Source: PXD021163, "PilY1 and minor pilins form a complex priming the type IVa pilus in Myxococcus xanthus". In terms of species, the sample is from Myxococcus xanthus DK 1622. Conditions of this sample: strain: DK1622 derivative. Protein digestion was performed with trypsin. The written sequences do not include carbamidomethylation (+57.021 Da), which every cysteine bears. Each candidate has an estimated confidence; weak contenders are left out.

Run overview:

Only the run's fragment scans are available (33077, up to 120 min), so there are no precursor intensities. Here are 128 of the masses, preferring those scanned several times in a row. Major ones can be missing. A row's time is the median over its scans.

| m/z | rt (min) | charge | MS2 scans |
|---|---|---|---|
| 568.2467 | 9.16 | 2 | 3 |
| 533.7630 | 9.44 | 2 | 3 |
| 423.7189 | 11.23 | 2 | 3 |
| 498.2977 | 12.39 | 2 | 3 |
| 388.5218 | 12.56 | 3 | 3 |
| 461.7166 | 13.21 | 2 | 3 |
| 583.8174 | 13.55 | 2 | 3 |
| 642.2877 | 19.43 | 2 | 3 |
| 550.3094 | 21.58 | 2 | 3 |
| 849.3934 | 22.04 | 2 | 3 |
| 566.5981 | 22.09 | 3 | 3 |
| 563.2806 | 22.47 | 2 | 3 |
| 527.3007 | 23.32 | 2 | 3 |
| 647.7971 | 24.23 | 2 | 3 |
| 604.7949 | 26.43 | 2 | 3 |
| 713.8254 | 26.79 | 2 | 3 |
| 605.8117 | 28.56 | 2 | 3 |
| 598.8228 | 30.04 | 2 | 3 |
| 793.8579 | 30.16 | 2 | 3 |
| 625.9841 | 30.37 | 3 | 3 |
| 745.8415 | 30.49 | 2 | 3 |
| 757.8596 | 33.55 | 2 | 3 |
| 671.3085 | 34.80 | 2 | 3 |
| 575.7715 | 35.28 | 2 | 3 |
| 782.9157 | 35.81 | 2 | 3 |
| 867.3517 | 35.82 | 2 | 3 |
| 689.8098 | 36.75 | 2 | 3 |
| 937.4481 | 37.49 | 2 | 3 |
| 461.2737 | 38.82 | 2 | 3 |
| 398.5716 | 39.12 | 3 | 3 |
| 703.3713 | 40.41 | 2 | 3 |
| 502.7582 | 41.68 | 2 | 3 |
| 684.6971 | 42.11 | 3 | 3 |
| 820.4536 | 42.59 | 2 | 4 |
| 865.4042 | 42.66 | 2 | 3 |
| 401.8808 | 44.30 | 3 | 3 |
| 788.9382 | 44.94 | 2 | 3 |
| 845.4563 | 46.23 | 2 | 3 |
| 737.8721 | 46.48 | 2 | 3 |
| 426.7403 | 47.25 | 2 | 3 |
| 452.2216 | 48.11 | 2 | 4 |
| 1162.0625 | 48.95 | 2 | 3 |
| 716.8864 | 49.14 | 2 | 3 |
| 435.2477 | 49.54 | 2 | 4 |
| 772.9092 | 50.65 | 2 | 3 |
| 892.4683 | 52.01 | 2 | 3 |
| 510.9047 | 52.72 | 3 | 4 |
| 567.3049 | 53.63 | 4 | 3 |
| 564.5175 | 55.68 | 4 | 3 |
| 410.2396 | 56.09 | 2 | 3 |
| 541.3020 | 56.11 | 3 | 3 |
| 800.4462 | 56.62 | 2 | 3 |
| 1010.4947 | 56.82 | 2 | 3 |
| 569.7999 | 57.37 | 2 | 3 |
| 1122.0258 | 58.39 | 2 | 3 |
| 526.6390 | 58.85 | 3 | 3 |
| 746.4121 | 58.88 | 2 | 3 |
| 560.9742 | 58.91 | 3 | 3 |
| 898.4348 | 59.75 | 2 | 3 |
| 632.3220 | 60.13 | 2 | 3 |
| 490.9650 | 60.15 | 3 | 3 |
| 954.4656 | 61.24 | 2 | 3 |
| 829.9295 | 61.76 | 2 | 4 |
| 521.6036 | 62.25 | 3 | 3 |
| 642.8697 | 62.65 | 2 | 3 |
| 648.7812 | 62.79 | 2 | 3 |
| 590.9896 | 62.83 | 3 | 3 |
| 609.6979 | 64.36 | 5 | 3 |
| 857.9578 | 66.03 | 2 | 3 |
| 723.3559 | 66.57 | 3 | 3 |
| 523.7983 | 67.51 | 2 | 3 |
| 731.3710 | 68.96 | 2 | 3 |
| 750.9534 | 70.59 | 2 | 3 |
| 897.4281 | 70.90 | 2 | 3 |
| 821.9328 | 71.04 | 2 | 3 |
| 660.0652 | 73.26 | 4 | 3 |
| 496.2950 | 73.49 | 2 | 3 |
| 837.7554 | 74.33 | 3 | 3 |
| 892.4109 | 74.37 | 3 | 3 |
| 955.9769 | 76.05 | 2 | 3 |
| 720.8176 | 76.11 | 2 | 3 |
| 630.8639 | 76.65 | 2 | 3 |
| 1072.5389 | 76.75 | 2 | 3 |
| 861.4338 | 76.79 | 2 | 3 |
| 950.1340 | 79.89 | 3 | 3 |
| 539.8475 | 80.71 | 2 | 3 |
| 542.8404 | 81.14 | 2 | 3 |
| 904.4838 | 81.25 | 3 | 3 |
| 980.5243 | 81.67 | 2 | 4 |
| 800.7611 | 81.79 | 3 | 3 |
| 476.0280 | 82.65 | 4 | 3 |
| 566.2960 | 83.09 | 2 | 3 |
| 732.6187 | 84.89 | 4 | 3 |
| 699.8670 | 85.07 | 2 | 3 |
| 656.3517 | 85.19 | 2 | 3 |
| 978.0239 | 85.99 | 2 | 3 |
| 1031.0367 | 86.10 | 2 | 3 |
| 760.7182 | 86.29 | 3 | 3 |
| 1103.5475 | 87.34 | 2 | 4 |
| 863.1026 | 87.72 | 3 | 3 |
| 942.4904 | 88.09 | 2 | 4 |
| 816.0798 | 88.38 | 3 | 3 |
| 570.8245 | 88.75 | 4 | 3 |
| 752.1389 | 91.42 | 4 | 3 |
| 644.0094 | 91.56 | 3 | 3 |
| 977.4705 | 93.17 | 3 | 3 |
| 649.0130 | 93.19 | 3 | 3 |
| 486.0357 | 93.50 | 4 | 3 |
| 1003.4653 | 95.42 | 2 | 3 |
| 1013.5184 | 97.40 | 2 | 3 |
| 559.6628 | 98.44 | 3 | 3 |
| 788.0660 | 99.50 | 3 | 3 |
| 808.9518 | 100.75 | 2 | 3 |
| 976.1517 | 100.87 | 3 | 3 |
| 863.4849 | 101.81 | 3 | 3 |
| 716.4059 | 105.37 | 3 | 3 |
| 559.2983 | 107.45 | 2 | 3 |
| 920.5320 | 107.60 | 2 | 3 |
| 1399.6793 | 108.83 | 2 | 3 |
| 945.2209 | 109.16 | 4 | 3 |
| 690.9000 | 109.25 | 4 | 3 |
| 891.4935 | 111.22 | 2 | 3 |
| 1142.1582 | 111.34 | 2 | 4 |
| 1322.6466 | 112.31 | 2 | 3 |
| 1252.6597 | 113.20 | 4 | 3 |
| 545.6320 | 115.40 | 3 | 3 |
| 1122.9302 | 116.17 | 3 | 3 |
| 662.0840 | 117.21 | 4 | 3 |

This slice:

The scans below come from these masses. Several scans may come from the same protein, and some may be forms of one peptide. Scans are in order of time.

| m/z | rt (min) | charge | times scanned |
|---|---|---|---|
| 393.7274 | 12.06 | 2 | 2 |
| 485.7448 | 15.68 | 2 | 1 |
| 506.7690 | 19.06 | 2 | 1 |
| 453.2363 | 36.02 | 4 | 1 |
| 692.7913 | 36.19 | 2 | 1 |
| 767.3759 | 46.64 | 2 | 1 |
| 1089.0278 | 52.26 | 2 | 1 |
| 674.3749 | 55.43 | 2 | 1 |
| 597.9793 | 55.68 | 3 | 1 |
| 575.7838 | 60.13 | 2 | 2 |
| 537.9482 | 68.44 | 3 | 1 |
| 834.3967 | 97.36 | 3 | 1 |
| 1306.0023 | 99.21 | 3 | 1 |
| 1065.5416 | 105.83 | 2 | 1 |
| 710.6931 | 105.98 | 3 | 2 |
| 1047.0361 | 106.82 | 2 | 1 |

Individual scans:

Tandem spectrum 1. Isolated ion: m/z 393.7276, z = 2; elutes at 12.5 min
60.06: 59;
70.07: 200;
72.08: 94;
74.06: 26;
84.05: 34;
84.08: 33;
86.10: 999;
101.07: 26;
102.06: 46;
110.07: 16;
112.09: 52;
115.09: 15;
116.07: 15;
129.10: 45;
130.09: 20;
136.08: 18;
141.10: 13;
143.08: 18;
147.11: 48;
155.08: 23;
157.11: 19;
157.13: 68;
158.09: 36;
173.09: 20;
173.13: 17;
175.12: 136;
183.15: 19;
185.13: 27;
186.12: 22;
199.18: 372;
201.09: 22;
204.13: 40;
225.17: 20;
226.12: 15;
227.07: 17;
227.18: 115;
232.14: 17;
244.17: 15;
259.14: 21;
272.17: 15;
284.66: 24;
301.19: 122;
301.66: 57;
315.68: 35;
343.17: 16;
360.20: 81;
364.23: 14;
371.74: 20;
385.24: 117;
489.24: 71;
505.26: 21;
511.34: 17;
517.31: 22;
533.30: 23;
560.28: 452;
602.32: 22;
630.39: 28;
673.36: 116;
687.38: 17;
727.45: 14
Explained peaks:
175.12 y_1+
232.14 y_2+
360.20 y_3+
489.24 y_4+
560.28 y_5+
673.36 y_6+
227.18 b_2+
157.11 y_1-H2O+
158.09 y_1-NH3+
343.17 y_3-NH3+
199.18 a_2+
157.13 LA-CO internal
173.09 AE-CO internal
185.13 LA internal
201.09 AE internal
84.05 Imm-E-H2O
86.10 Imm-L/I
101.07 Imm-Q
102.06 Imm-E
112.09 Imm-R-NH3
Ranked matches:
1. LLAEQGR	confident
Protein: Energy-dependent translational throttle protein EttA (mac1, Q1DEU5)

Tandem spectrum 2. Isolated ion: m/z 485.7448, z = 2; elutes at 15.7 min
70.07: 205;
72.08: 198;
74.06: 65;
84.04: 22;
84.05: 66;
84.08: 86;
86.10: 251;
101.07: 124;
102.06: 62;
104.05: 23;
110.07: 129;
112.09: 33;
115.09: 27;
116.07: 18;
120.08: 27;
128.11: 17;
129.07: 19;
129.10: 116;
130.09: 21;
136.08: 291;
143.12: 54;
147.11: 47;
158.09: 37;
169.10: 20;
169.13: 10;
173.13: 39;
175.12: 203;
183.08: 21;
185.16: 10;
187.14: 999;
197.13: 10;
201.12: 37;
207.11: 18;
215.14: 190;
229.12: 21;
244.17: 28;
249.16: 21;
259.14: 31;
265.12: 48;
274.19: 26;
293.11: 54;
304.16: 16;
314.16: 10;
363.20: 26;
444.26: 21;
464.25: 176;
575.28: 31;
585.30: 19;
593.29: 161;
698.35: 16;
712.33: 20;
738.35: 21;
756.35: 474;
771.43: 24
Explained peaks:
175.12 y_1+
363.20 y_3+
464.25 y_4+
593.29 y_5+
756.35 y_6+
215.14 b_2+
158.09 y_1-NH3+
259.14 y_2-NH3+
575.28 y_5-H2O+
738.35 y_6-H2O+
197.13 b_2-H2O+
74.06 a_1+
187.14 a_2+
265.12 YE-CO internal
293.11 YE internal
84.05 Imm-E-H2O
86.10 Imm-L/I
102.06 Imm-E
112.09 Imm-R-NH3
136.08 Imm-Y
Ranked matches:
1. TLYETSTR	confident
Protein: O-antigen export system ATP-binding protein RfbB (rfbB, Q50863)

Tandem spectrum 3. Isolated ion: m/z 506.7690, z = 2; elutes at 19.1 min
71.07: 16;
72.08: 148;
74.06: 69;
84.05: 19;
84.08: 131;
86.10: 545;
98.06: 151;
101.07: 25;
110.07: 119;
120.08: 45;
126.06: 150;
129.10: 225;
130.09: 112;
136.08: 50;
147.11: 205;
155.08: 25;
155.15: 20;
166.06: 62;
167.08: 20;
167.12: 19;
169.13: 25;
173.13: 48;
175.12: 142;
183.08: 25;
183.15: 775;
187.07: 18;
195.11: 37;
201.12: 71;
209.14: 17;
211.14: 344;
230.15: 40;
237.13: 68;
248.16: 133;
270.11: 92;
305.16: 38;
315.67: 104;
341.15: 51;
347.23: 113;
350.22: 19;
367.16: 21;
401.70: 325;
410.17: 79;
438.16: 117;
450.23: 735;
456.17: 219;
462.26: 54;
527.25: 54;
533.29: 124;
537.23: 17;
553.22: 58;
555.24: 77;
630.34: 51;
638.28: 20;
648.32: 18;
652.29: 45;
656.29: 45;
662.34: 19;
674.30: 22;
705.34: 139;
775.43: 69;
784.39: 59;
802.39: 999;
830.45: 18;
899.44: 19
Explained peaks:
147.11 y_1+
248.16 y_2+
347.23 y_3+
462.26 y_4+
533.29 y_5+
648.32 y_6+
705.34 y_7+
802.39 y_8+
401.70 y_8++
899.44 y_9+
450.23 y_9++
211.14 b_2+
129.10 y_1-H2O+
130.09 y_1-NH3+
230.15 y_2-H2O+
784.39 y_8-H2O+
183.15 a_2+
155.08 PG internal
167.12 PP-CO internal
173.13 VT-CO internal
187.07 DA internal
195.11 PP internal
201.12 VT internal
270.11 PGD internal
341.15 PGDA internal
367.16 PPGD internal
456.17 PGDAD internal
553.22 PPGDAD internal
555.24 PGDADV internal
72.08 Imm-V
74.06 Imm-T
84.08 Imm-K-NH3
86.10 Imm-L/I
Ranked matches:
1. LPPGDADVTK	confident
Protein: Energy-dependent translational throttle protein EttA (mac1, Q1DEU5)

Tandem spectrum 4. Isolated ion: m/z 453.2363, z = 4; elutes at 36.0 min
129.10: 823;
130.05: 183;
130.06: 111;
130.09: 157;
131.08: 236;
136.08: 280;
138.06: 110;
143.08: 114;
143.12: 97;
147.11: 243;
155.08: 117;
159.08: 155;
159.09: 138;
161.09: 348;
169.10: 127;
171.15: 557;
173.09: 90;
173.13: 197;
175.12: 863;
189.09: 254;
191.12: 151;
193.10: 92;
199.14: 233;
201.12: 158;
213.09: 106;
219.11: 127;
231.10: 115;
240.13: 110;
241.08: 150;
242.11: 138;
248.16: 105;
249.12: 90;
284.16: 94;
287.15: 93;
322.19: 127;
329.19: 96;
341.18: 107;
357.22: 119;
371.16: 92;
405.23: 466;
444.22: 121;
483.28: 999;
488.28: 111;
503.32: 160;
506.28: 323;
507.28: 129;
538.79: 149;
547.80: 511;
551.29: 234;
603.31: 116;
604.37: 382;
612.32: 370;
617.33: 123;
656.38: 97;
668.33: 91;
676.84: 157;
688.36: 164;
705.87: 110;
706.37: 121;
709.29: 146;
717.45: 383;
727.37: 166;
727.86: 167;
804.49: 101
Explained peaks:
175.12 y_1+
506.28 y_4+
405.23 y_6++
483.28 y_8++
547.80 y_9++
612.32 y_10++
676.84 y_11++
727.37 y_12++
199.14 b_2+
357.22 b_4+
538.79 y_9-H2O++
603.31 y_10-H2O++
171.15 a_2+
727.86 y_12++ isotope
Ranked matches:
1. VVSATEEEGVFRPPHR	confident
Protein: O-antigen export system ATP-binding protein RfbB (rfbB, Q50863)

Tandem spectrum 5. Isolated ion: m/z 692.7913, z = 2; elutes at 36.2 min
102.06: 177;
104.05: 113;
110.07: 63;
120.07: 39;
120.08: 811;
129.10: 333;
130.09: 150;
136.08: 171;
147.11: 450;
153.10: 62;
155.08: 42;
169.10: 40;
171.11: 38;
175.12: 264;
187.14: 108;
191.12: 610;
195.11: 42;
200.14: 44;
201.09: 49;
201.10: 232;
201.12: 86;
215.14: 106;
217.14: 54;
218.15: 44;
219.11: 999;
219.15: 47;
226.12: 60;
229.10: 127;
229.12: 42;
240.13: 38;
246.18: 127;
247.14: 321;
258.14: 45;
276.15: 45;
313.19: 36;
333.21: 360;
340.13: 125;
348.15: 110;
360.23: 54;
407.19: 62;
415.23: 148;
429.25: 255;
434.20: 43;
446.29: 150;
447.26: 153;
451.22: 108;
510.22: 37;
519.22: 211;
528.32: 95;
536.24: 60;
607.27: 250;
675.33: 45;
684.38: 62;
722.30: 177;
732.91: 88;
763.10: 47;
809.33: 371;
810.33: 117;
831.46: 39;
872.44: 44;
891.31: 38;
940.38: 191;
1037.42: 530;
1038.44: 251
Explained peaks:
147.11 y_1+
276.15 y_2+
407.19 y_3+
536.24 y_4+
607.27 y_5+
722.30 y_6+
809.33 y_7+
940.38 y_8+
1037.42 y_9+
519.22 y_9++
219.11 b_2+
348.15 b_3+
129.10 y_1-H2O+
130.09 y_1-NH3+
258.14 y_2-H2O+
510.22 y_9-H2O++
201.10 b_2-H2O+
191.12 a_2+
201.09 AE internal
229.10 PM internal
102.06 Imm-E
104.05 Imm-M
120.08 Imm-F
Ranked matches:
1. FAEPMSDAEMEK	confident
Protein: Energy-dependent translational throttle protein EttA (mac1, Q1DEU5)

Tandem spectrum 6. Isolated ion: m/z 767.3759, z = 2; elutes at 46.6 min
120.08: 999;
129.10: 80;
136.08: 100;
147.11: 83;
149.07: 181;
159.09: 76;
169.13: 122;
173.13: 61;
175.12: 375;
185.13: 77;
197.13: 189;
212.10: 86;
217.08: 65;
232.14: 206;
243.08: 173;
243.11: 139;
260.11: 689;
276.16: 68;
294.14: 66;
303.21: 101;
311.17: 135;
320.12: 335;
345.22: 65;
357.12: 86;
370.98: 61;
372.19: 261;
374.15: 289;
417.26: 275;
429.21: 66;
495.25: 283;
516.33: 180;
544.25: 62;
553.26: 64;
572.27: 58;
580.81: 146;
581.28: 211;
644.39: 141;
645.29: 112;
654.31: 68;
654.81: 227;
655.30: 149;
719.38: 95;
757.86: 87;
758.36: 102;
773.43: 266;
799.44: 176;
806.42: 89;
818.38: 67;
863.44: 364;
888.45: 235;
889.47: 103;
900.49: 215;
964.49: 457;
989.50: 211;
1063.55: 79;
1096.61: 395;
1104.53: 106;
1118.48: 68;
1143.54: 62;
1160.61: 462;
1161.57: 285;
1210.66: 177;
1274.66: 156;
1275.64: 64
Explained peaks:
175.12 y_1+
232.14 y_2+
345.22 y_3+
719.38 y_7+
806.42 y_8+
863.44 y_9+
964.49 y_10+
1063.55 y_11+
1160.61 y_12+
580.81 y_12++
1274.66 y_13+
260.11 b_2+
374.15 b_3+
799.44 y_9-CH4SO+
900.49 y_10-CH4SO+
1096.61 y_12-CH4SO+
1210.66 y_13-CH4SO+
243.08 b_2-NH3+
357.12 b_3-NH3+
311.17 NPV internal
Ranked matches:
1. MQNPVTGSGGM(+15.99)LIGR	confident
Protein: L-erythro-3,5-diaminohexanoate dehydrogenase N-terminal domain-containing protein (MXAN_4391, Q1D459)

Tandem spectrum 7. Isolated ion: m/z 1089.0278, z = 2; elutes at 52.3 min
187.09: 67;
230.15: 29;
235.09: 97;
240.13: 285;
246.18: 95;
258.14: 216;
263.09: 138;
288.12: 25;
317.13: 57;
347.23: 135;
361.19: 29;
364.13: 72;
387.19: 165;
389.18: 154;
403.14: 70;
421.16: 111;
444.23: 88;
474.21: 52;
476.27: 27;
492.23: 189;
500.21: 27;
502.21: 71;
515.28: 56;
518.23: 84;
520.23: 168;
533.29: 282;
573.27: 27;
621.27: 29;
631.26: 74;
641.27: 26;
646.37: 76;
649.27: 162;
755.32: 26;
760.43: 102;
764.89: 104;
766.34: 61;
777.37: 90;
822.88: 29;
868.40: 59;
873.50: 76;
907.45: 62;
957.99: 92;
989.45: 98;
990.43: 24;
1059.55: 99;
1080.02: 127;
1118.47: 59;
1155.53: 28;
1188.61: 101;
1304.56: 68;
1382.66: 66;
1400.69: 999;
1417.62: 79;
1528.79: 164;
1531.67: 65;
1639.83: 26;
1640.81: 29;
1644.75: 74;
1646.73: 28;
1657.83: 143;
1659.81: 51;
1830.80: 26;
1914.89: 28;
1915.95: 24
Explained peaks:
246.18 y_2+
347.23 y_3+
476.27 y_4+
533.29 y_5+
646.37 y_6+
760.43 y_7+
873.50 y_8+
1059.55 y_10+
1188.61 y_11+
1400.69 y_13+
1528.79 y_14+
764.89 y_14++
1657.83 y_15+
907.45 y_17++
957.99 y_18++
263.09 b_2+
364.13 b_3+
421.16 b_4+
520.23 b_5+
649.27 b_6+
777.37 b_7+
989.45 b_9+
1118.47 b_10+
1304.56 b_12+
1417.62 b_13+
1531.67 b_14+
766.34 b_14++
1644.75 b_15+
822.88 b_15++
1830.80 b_17+
515.28 y_5-H2O+
1382.66 y_13-H2O+
1639.83 y_15-H2O+
1640.81 y_15-NH3+
403.14 b_4-H2O+
502.21 b_5-H2O+
631.26 b_6-H2O+
235.09 a_2+
492.23 a_5+
621.27 a_6+
1080.02 precursor-H2O++
230.15 EK-CO internal
240.13 EK-H2O internal
258.14 EK internal
288.12 GET internal
387.19 TGVE internal
389.18 MTGV internal
Ranked matches:
1. MMTGVEKPDEGELNIGETVK	confident
Protein: Energy-dependent translational throttle protein EttA (mac1, Q1DEU5)

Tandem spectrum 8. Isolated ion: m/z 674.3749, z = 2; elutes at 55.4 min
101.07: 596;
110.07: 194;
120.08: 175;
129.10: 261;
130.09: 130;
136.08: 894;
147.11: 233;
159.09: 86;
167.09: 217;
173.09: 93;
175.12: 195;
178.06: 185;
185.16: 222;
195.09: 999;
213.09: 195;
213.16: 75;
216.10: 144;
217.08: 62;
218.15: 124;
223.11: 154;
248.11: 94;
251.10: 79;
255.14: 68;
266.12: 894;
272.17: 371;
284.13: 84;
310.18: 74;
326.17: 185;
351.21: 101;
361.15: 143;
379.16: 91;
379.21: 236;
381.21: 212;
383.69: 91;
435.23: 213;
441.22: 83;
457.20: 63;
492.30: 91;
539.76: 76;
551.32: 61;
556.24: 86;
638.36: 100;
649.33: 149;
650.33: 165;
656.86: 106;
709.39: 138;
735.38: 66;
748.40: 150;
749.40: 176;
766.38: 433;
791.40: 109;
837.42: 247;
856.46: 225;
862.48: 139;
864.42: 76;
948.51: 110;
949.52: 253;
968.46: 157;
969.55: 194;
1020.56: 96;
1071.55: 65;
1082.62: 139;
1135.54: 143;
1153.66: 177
Explained peaks:
147.11 y_1+
218.15 y_2+
381.21 y_3+
551.32 y_5+
638.36 y_6+
709.39 y_7+
856.46 y_8+
969.55 y_9+
1082.62 y_10+
1153.66 y_11+
195.09 b_2+
266.12 b_3+
379.21 b_4+
492.30 b_5+
129.10 y_1-H2O+
130.09 y_1-NH3+
248.11 b_3-H2O+
949.52 b_10-H2O+
167.09 a_2+
351.21 a_4+
216.10 ASG internal
110.07 Imm-H
120.08 Imm-F
136.08 Imm-Y
Ranked matches:
1. GHAILFASGIYAK	likely
2. GHALLFASGIYAK	unlikely
Protein: L-erythro-3,5-diaminohexanoate dehydrogenase N-terminal domain-containing protein (MXAN_4391, Q1D459)

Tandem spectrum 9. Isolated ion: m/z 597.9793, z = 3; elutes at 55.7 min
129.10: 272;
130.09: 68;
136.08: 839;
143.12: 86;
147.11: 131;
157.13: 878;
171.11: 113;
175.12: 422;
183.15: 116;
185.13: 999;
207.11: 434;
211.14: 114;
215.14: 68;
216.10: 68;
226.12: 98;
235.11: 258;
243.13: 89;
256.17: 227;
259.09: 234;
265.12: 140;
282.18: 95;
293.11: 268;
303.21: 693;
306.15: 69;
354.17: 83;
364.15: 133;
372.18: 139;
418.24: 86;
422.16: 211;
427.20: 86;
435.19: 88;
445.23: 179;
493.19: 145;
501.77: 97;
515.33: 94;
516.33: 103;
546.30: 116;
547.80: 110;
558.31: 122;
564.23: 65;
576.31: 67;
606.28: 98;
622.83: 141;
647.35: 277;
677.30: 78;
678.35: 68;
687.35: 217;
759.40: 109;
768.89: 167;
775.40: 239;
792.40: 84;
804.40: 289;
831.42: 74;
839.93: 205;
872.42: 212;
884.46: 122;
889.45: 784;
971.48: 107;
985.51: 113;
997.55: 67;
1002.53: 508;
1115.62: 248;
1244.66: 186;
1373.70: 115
Explained peaks:
175.12 y_1+
303.21 y_2+
418.24 y_3+
546.30 y_4+
647.35 y_5+
775.40 y_6+
889.45 y_7+
445.23 y_7++
1002.53 y_8+
501.77 y_8++
1115.62 y_9+
558.31 y_9++
1244.66 y_10+
622.83 y_10++
1373.70 y_11+
687.35 y_11++
768.89 y_12++
804.40 y_13++
839.93 y_14++
185.13 b_2+
256.17 b_3+
872.42 y_7-NH3+
985.51 y_8-NH3+
678.35 y_11-H2O++
157.13 a_2+
207.11 AY-CO internal
215.14 EL-CO internal
235.11 AY internal
243.13 EL internal
259.09 EE internal
265.12 YE-CO internal
293.11 YE internal
306.15 AAY internal
354.17 EEL-H2O internal
364.15 AYE internal
372.18 EEL internal
422.16 YEE internal
435.19 AAYE internal
493.19 AYEE internal
136.08 Imm-Y
Ranked matches:
1. IAAYEELLNQTQDKR	confident
Protein: Energy-dependent translational throttle protein EttA (mac1, Q1DEU5)

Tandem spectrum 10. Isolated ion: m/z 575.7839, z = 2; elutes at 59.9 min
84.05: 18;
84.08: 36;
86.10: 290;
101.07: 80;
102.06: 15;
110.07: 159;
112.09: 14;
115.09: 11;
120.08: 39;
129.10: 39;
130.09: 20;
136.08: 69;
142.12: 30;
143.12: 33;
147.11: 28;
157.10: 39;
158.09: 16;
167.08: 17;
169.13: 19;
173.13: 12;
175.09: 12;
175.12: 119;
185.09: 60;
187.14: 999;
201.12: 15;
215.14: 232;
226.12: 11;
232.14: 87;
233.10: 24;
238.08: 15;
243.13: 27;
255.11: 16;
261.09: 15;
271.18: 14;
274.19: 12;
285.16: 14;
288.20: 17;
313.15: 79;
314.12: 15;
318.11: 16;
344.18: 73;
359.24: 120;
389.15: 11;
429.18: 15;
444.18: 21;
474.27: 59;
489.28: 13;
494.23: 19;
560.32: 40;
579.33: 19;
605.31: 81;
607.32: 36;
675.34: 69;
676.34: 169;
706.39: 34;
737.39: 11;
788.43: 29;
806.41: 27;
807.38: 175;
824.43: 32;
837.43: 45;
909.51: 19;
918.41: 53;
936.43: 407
Explained peaks:
175.12 y_1+
288.20 y_2+
359.24 y_3+
474.27 y_4+
605.31 y_5+
676.34 y_6+
807.38 y_7+
936.43 y_8+
215.14 b_2+
344.18 b_3+
158.09 y_1-NH3+
271.18 y_2-NH3+
918.41 y_8-H2O+
187.14 a_2+
233.10 EM-CO internal
243.13 IE internal
261.09 EM internal
318.11 AMD internal
389.15 AMDA internal
84.05 Imm-E-H2O
86.10 Imm-L/I
102.06 Imm-E
112.09 Imm-R-NH3
Ranked matches:
1. TIEMAMDALR	confident
Protein: Energy-dependent translational throttle protein EttA (mac1, Q1DEU5)

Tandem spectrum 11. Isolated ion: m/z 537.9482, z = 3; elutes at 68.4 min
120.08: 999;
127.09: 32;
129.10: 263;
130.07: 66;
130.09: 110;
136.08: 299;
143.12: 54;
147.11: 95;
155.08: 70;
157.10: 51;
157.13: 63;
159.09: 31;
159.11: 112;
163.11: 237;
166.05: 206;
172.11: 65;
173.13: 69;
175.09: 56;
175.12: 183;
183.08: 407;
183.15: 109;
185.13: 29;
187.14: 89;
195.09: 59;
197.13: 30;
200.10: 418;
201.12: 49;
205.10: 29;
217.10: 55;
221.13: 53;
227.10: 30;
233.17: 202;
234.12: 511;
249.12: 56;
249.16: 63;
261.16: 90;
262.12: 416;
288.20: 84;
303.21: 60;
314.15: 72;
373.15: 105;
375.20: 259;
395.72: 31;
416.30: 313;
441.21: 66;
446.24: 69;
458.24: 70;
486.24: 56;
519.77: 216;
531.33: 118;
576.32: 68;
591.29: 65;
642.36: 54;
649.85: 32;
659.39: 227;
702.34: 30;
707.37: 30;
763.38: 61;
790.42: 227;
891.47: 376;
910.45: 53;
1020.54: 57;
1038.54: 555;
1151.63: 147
Explained peaks:
147.11 y_1+
303.21 y_2+
416.30 y_3+
531.33 y_4+
659.39 y_5+
790.42 y_6+
395.72 y_6++
891.47 y_7+
446.24 y_7++
1038.54 y_8+
519.77 y_8++
1151.63 y_9+
576.32 y_9++
649.85 y_10++
200.10 b_2+
314.15 b_3+
129.10 y_1-H2O+
130.09 y_1-NH3+
642.36 y_5-NH3+
1020.54 y_8-H2O+
183.08 b_2-NH3+
172.11 a_2+
221.13 FT-CO internal
233.17 FI-CO internal
234.12 NF-CO internal
249.12 FT internal
261.16 FI internal
262.12 NF internal
375.20 NFI internal
120.08 Imm-F
Ranked matches:
1. AQNFIFTMQDLRK	confident
Protein: Energy-dependent translational throttle protein EttA (mac1, Q1DEU5)

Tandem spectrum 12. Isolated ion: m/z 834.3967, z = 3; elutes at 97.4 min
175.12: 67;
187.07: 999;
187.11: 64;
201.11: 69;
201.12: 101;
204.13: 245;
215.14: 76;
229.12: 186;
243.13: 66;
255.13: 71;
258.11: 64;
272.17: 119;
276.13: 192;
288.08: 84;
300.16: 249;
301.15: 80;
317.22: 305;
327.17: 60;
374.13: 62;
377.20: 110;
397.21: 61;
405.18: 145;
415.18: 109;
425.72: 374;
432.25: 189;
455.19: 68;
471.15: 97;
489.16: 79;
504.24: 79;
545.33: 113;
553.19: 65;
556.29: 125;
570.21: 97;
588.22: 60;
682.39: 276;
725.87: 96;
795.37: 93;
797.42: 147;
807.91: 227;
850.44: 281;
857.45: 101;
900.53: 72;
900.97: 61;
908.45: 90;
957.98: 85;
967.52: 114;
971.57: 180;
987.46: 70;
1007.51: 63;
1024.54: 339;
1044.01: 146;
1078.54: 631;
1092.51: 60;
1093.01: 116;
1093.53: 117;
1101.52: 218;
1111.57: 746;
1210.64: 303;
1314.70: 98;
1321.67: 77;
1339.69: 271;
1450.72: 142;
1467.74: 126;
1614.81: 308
Explained peaks:
204.13 y_2+
317.22 y_3+
432.25 y_4+
545.33 y_5+
682.39 y_6+
797.42 y_7+
967.52 y_9+
1024.54 y_10+
1111.57 y_11+
556.29 y_11++
1210.64 y_12+
1339.69 y_13+
1467.74 y_14+
1614.81 y_15+
807.91 y_15++
857.45 y_16++
900.97 y_17++
957.98 y_18++
1044.01 y_20++
1101.52 y_21++
187.07 b_2+
300.16 b_3+
415.18 b_4+
187.11 y_2-NH3+
1007.51 y_10-NH3+
1321.67 y_13-H2O+
1450.72 y_14-NH3+
725.87 y_14-NH3++
1092.51 y_21-H2O++
1093.01 y_21-NH3++
201.12 LD-CO internal
229.12 LD internal
258.11 QE internal
276.13 FQ internal
288.08 DGD internal
301.15 NSV internal
374.13 GDNS internal
405.18 FQE internal
504.24 VFQE internal
Ranked matches:
1. DALDGDNSVFQEVSGGLDHLDLGK	confident
Protein: Energy-dependent translational throttle protein EttA (mac1, Q1DEU5)

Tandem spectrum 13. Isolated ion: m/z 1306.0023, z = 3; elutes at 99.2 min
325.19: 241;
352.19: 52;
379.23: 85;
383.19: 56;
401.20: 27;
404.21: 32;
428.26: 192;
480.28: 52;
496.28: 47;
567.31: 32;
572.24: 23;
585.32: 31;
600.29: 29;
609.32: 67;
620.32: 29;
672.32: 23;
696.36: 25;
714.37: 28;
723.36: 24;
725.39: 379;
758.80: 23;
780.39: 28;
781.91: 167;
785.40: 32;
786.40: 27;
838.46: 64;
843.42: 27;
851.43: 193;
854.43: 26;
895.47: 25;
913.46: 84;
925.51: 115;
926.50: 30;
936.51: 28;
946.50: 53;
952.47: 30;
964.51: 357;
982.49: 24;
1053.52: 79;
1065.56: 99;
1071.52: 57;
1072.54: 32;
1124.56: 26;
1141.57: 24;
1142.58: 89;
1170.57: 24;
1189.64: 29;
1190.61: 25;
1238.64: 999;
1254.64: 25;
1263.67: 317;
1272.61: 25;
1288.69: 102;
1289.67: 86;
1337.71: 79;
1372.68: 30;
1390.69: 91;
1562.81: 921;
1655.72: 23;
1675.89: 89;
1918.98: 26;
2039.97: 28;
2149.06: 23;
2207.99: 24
Explained peaks:
428.26 y_4+
725.39 y_7+
925.51 y_9+
1141.57 y_11+
1238.64 y_12+
1337.71 y_13+
1562.81 y_15+
781.91 y_15++
1675.89 y_16+
838.46 y_16++
1263.67 y_26++
401.20 b_4+
585.32 b_6+
714.37 b_7+
785.40 b_8+
913.46 b_9+
1071.52 b_11+
1142.58 b_12+
1390.69 b_14+
1065.56 y_22-H2O++
1254.64 y_26-H2O++
383.19 b_4-H2O+
496.28 b_5-H2O+
567.31 b_6-H2O+
696.36 b_7-H2O+
895.47 b_9-H2O+
982.49 b_10-H2O+
1053.52 b_11-H2O+
1124.56 b_12-H2O+
1272.61 b_13-NH3+
1372.68 b_14-H2O+
325.19 PQV internal
379.23 PPAL internal
480.28 PPALT internal
609.32 PPALTE internal
Ranked matches:
1. EAISLAEAQSAAFTPPALTEGGGALPQVPSESLPAEGPVR	probable
Protein: O-antigen export system ATP-binding protein RfbB (rfbB, Q50863)

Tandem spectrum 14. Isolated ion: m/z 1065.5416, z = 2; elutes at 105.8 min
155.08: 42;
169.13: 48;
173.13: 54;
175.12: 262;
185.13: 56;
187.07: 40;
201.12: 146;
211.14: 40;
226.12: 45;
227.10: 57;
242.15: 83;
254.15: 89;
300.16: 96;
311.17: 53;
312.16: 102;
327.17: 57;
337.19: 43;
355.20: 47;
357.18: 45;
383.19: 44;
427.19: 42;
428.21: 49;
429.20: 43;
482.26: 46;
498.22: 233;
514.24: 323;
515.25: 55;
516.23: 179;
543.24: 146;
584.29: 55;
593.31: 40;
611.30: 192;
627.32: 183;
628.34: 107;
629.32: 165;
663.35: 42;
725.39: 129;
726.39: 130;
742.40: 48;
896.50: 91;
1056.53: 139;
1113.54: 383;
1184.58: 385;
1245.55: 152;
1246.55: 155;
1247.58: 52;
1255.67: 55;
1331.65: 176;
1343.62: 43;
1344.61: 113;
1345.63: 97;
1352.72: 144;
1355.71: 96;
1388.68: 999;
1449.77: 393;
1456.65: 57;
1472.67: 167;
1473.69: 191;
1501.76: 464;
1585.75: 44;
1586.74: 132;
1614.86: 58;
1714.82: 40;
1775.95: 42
Explained peaks:
175.12 y_1+
514.24 y_4+
627.32 y_5+
726.39 y_6+
896.50 y_8+
1056.53 y_9+
1113.54 y_10+
1184.58 y_11+
1331.65 y_12+
1388.68 y_13+
1501.76 y_14+
1614.86 y_15+
201.12 b_2+
516.23 b_5+
629.32 b_6+
742.40 b_7+
312.16 b_3-H2O+
498.22 b_5-H2O+
611.30 b_6-H2O+
173.13 a_2+
185.13 AL internal
187.07 DA internal
300.16 DAL internal
429.20 LEDA internal
Ranked matches:
1. SLEDALLGFAGCAVVISHDR	confident
Protein: Energy-dependent translational throttle protein EttA (mac1, Q1DEU5)

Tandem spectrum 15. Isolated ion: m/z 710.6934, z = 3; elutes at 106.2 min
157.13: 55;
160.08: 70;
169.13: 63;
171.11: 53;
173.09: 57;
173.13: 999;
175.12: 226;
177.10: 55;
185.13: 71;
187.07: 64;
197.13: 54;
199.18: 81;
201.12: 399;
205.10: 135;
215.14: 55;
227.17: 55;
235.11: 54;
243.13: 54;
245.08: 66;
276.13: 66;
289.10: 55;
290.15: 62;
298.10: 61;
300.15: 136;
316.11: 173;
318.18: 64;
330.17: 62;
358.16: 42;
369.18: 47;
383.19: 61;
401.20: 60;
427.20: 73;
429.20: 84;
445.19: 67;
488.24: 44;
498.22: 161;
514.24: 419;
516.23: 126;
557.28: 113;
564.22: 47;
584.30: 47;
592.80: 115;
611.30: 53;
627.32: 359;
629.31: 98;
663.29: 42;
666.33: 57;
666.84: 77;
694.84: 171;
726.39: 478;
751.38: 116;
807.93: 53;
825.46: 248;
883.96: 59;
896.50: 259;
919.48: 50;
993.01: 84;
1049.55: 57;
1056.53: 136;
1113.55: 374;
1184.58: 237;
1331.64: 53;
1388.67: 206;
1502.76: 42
Same neutral mass as scan 14, at another charge and at about the same time. Recurring here: that scan's y_4+, y_5+, y_6+, y_8+, y_9+, y_10+, y_11+ and y_13+.
Explained peaks:
175.12 y_1+
290.15 y_2+
427.20 y_3+
514.24 y_4+
627.32 y_5+
726.39 y_6+
825.46 y_7+
896.50 y_8+
1056.53 y_9+
1113.55 y_10+
557.28 y_10++
1184.58 y_11+
592.80 y_11++
666.33 y_12++
1388.67 y_13+
694.84 y_13++
751.38 y_14++
807.93 y_15++
201.12 b_2+
330.17 b_3+
445.19 b_4+
516.23 b_5+
629.31 b_6+
205.10 y_3-H2O++
498.22 b_5-H2O+
611.30 b_6-H2O+
173.13 a_2+
488.24 a_5+
157.13 AL-CO internal
171.11 LG internal
185.13 AL internal
187.07 DA internal
199.18 LL-CO internal
215.14 LE-CO internal
227.17 LL internal
243.13 LE internal
245.08 ED internal
276.13 GFA internal
289.10 AGC internal
298.10 EDA-H2O internal
300.15 DAL internal
316.11 EDA internal
318.18 LGF internal
358.16 LED internal
429.20 LEDA internal
666.84 y_12++ isotope
Ranked matches:
1. SLEDALLGFAGCAVVISHDR	confident
Protein: Energy-dependent translational throttle protein EttA (mac1, Q1DEU5)

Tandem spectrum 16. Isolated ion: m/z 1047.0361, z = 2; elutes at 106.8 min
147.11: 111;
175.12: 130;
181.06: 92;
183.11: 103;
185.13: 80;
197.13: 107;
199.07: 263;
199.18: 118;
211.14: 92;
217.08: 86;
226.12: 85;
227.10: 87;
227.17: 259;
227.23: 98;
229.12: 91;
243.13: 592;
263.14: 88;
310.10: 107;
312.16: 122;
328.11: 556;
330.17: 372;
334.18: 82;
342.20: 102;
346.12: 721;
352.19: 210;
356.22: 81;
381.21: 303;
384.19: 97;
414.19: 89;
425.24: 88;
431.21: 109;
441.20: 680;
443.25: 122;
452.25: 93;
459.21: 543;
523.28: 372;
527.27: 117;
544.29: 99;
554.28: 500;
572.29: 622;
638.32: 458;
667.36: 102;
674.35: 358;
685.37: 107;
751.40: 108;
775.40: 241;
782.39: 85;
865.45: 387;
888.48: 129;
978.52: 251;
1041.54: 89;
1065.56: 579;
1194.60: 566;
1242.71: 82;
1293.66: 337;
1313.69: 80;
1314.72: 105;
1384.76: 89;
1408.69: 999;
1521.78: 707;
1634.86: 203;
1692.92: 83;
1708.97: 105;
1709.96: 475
Explained peaks:
147.11 y_1+
381.21 y_3+
452.25 y_4+
523.28 y_5+
638.32 y_6+
751.40 y_7+
865.45 y_8+
978.52 y_9+
1065.56 y_10+
1194.60 y_11+
1293.66 y_12+
1408.69 y_13+
1521.78 y_14+
1634.86 y_15+
217.08 b_2+
346.12 b_3+
459.21 b_4+
572.29 b_5+
685.37 b_6+
199.07 b_2-H2O+
328.11 b_3-H2O+
441.20 b_4-H2O+
554.28 b_5-H2O+
667.36 b_6-H2O+
782.39 b_7-H2O+
431.21 a_4+
544.29 a_5+
199.18 LL-CO internal
227.17 LL internal
229.12 ID internal
243.13 EL internal
312.16 SEL-H2O internal
330.17 SEL internal
342.20 LID internal
356.22 ELL internal
443.25 SELL internal
Ranked matches:
1. ESELLIDVESLNIDAASFK	confident
Protein: L-erythro-3,5-diaminohexanoate dehydrogenase N-terminal domain-containing protein (MXAN_4391, Q1D459)

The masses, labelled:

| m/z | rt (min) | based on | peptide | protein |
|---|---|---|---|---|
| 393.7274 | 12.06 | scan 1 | LLAEQGR | mac1 |
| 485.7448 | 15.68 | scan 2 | TLYETSTR | rfbB |
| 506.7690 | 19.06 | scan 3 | LPPGDADVTK | mac1 |
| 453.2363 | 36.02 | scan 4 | VVSATEEEGVFRPPHR | rfbB |
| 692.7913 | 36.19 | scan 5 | FAEPMSDAEMEK | mac1 |
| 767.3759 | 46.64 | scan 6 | MQNPVTGSGGM(+15.99)LIGR | L-erythro-3,5-diaminohexanoate dehydrogenase N-terminal domain-containing protein (Q1D459) |
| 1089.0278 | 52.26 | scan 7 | MMTGVEKPDEGELNIGETVK | mac1 |
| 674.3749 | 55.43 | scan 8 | GHAILFASGIYAK (I or L uncertain) | L-erythro-3,5-diaminohexanoate dehydrogenase N-terminal domain-containing protein (Q1D459) |
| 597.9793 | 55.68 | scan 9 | IAAYEELLNQTQDKR | mac1 |
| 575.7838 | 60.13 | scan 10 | TIEMAMDALR | mac1 |
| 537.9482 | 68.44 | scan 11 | AQNFIFTMQDLRK | mac1 |
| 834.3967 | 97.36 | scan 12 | DALDGDNSVFQEVSGGLDHLDLGK | mac1 |
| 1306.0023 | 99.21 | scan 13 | EAISLAEAQSAAFTPPALTEGGGALPQVPSESLPAEGPVR | rfbB |
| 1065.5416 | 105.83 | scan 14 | SLEDALLGFAGCAVVISHDR | mac1 |
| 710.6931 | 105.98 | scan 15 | SLEDALLGFAGCAVVISHDR | mac1 |
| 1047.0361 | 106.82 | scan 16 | ESELLIDVESLNIDAASFK | L-erythro-3,5-diaminohexanoate dehydrogenase N-terminal domain-containing protein (Q1D459) |

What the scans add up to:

- Scans 1, 3, 5, 7, 9, 10, 11, 12, 14 and 15: 9 peptides of Energy-dependent translational throttle protein EttA (mac1, Q1DEU5). These scans cover residues 2-14, 111-129, 145-164, 293-307, 370-389, 398-421 and 485-504 of its 559 residues.
- Scans 2, 4 and 13: 3 peptides of O-antigen export system ATP-binding protein RfbB (rfbB, Q50863). These scans cover residues 249-288, 339-346 and 396-411 of its 437 residues.
- Scans 6, 8 and 16: 3 peptides of L-erythro-3,5-diaminohexanoate dehydrogenase N-terminal domain-containing protein (MXAN_4391, Q1D459). These scans cover residues 33-51, 78-92 and 142-154 of its 343 residues.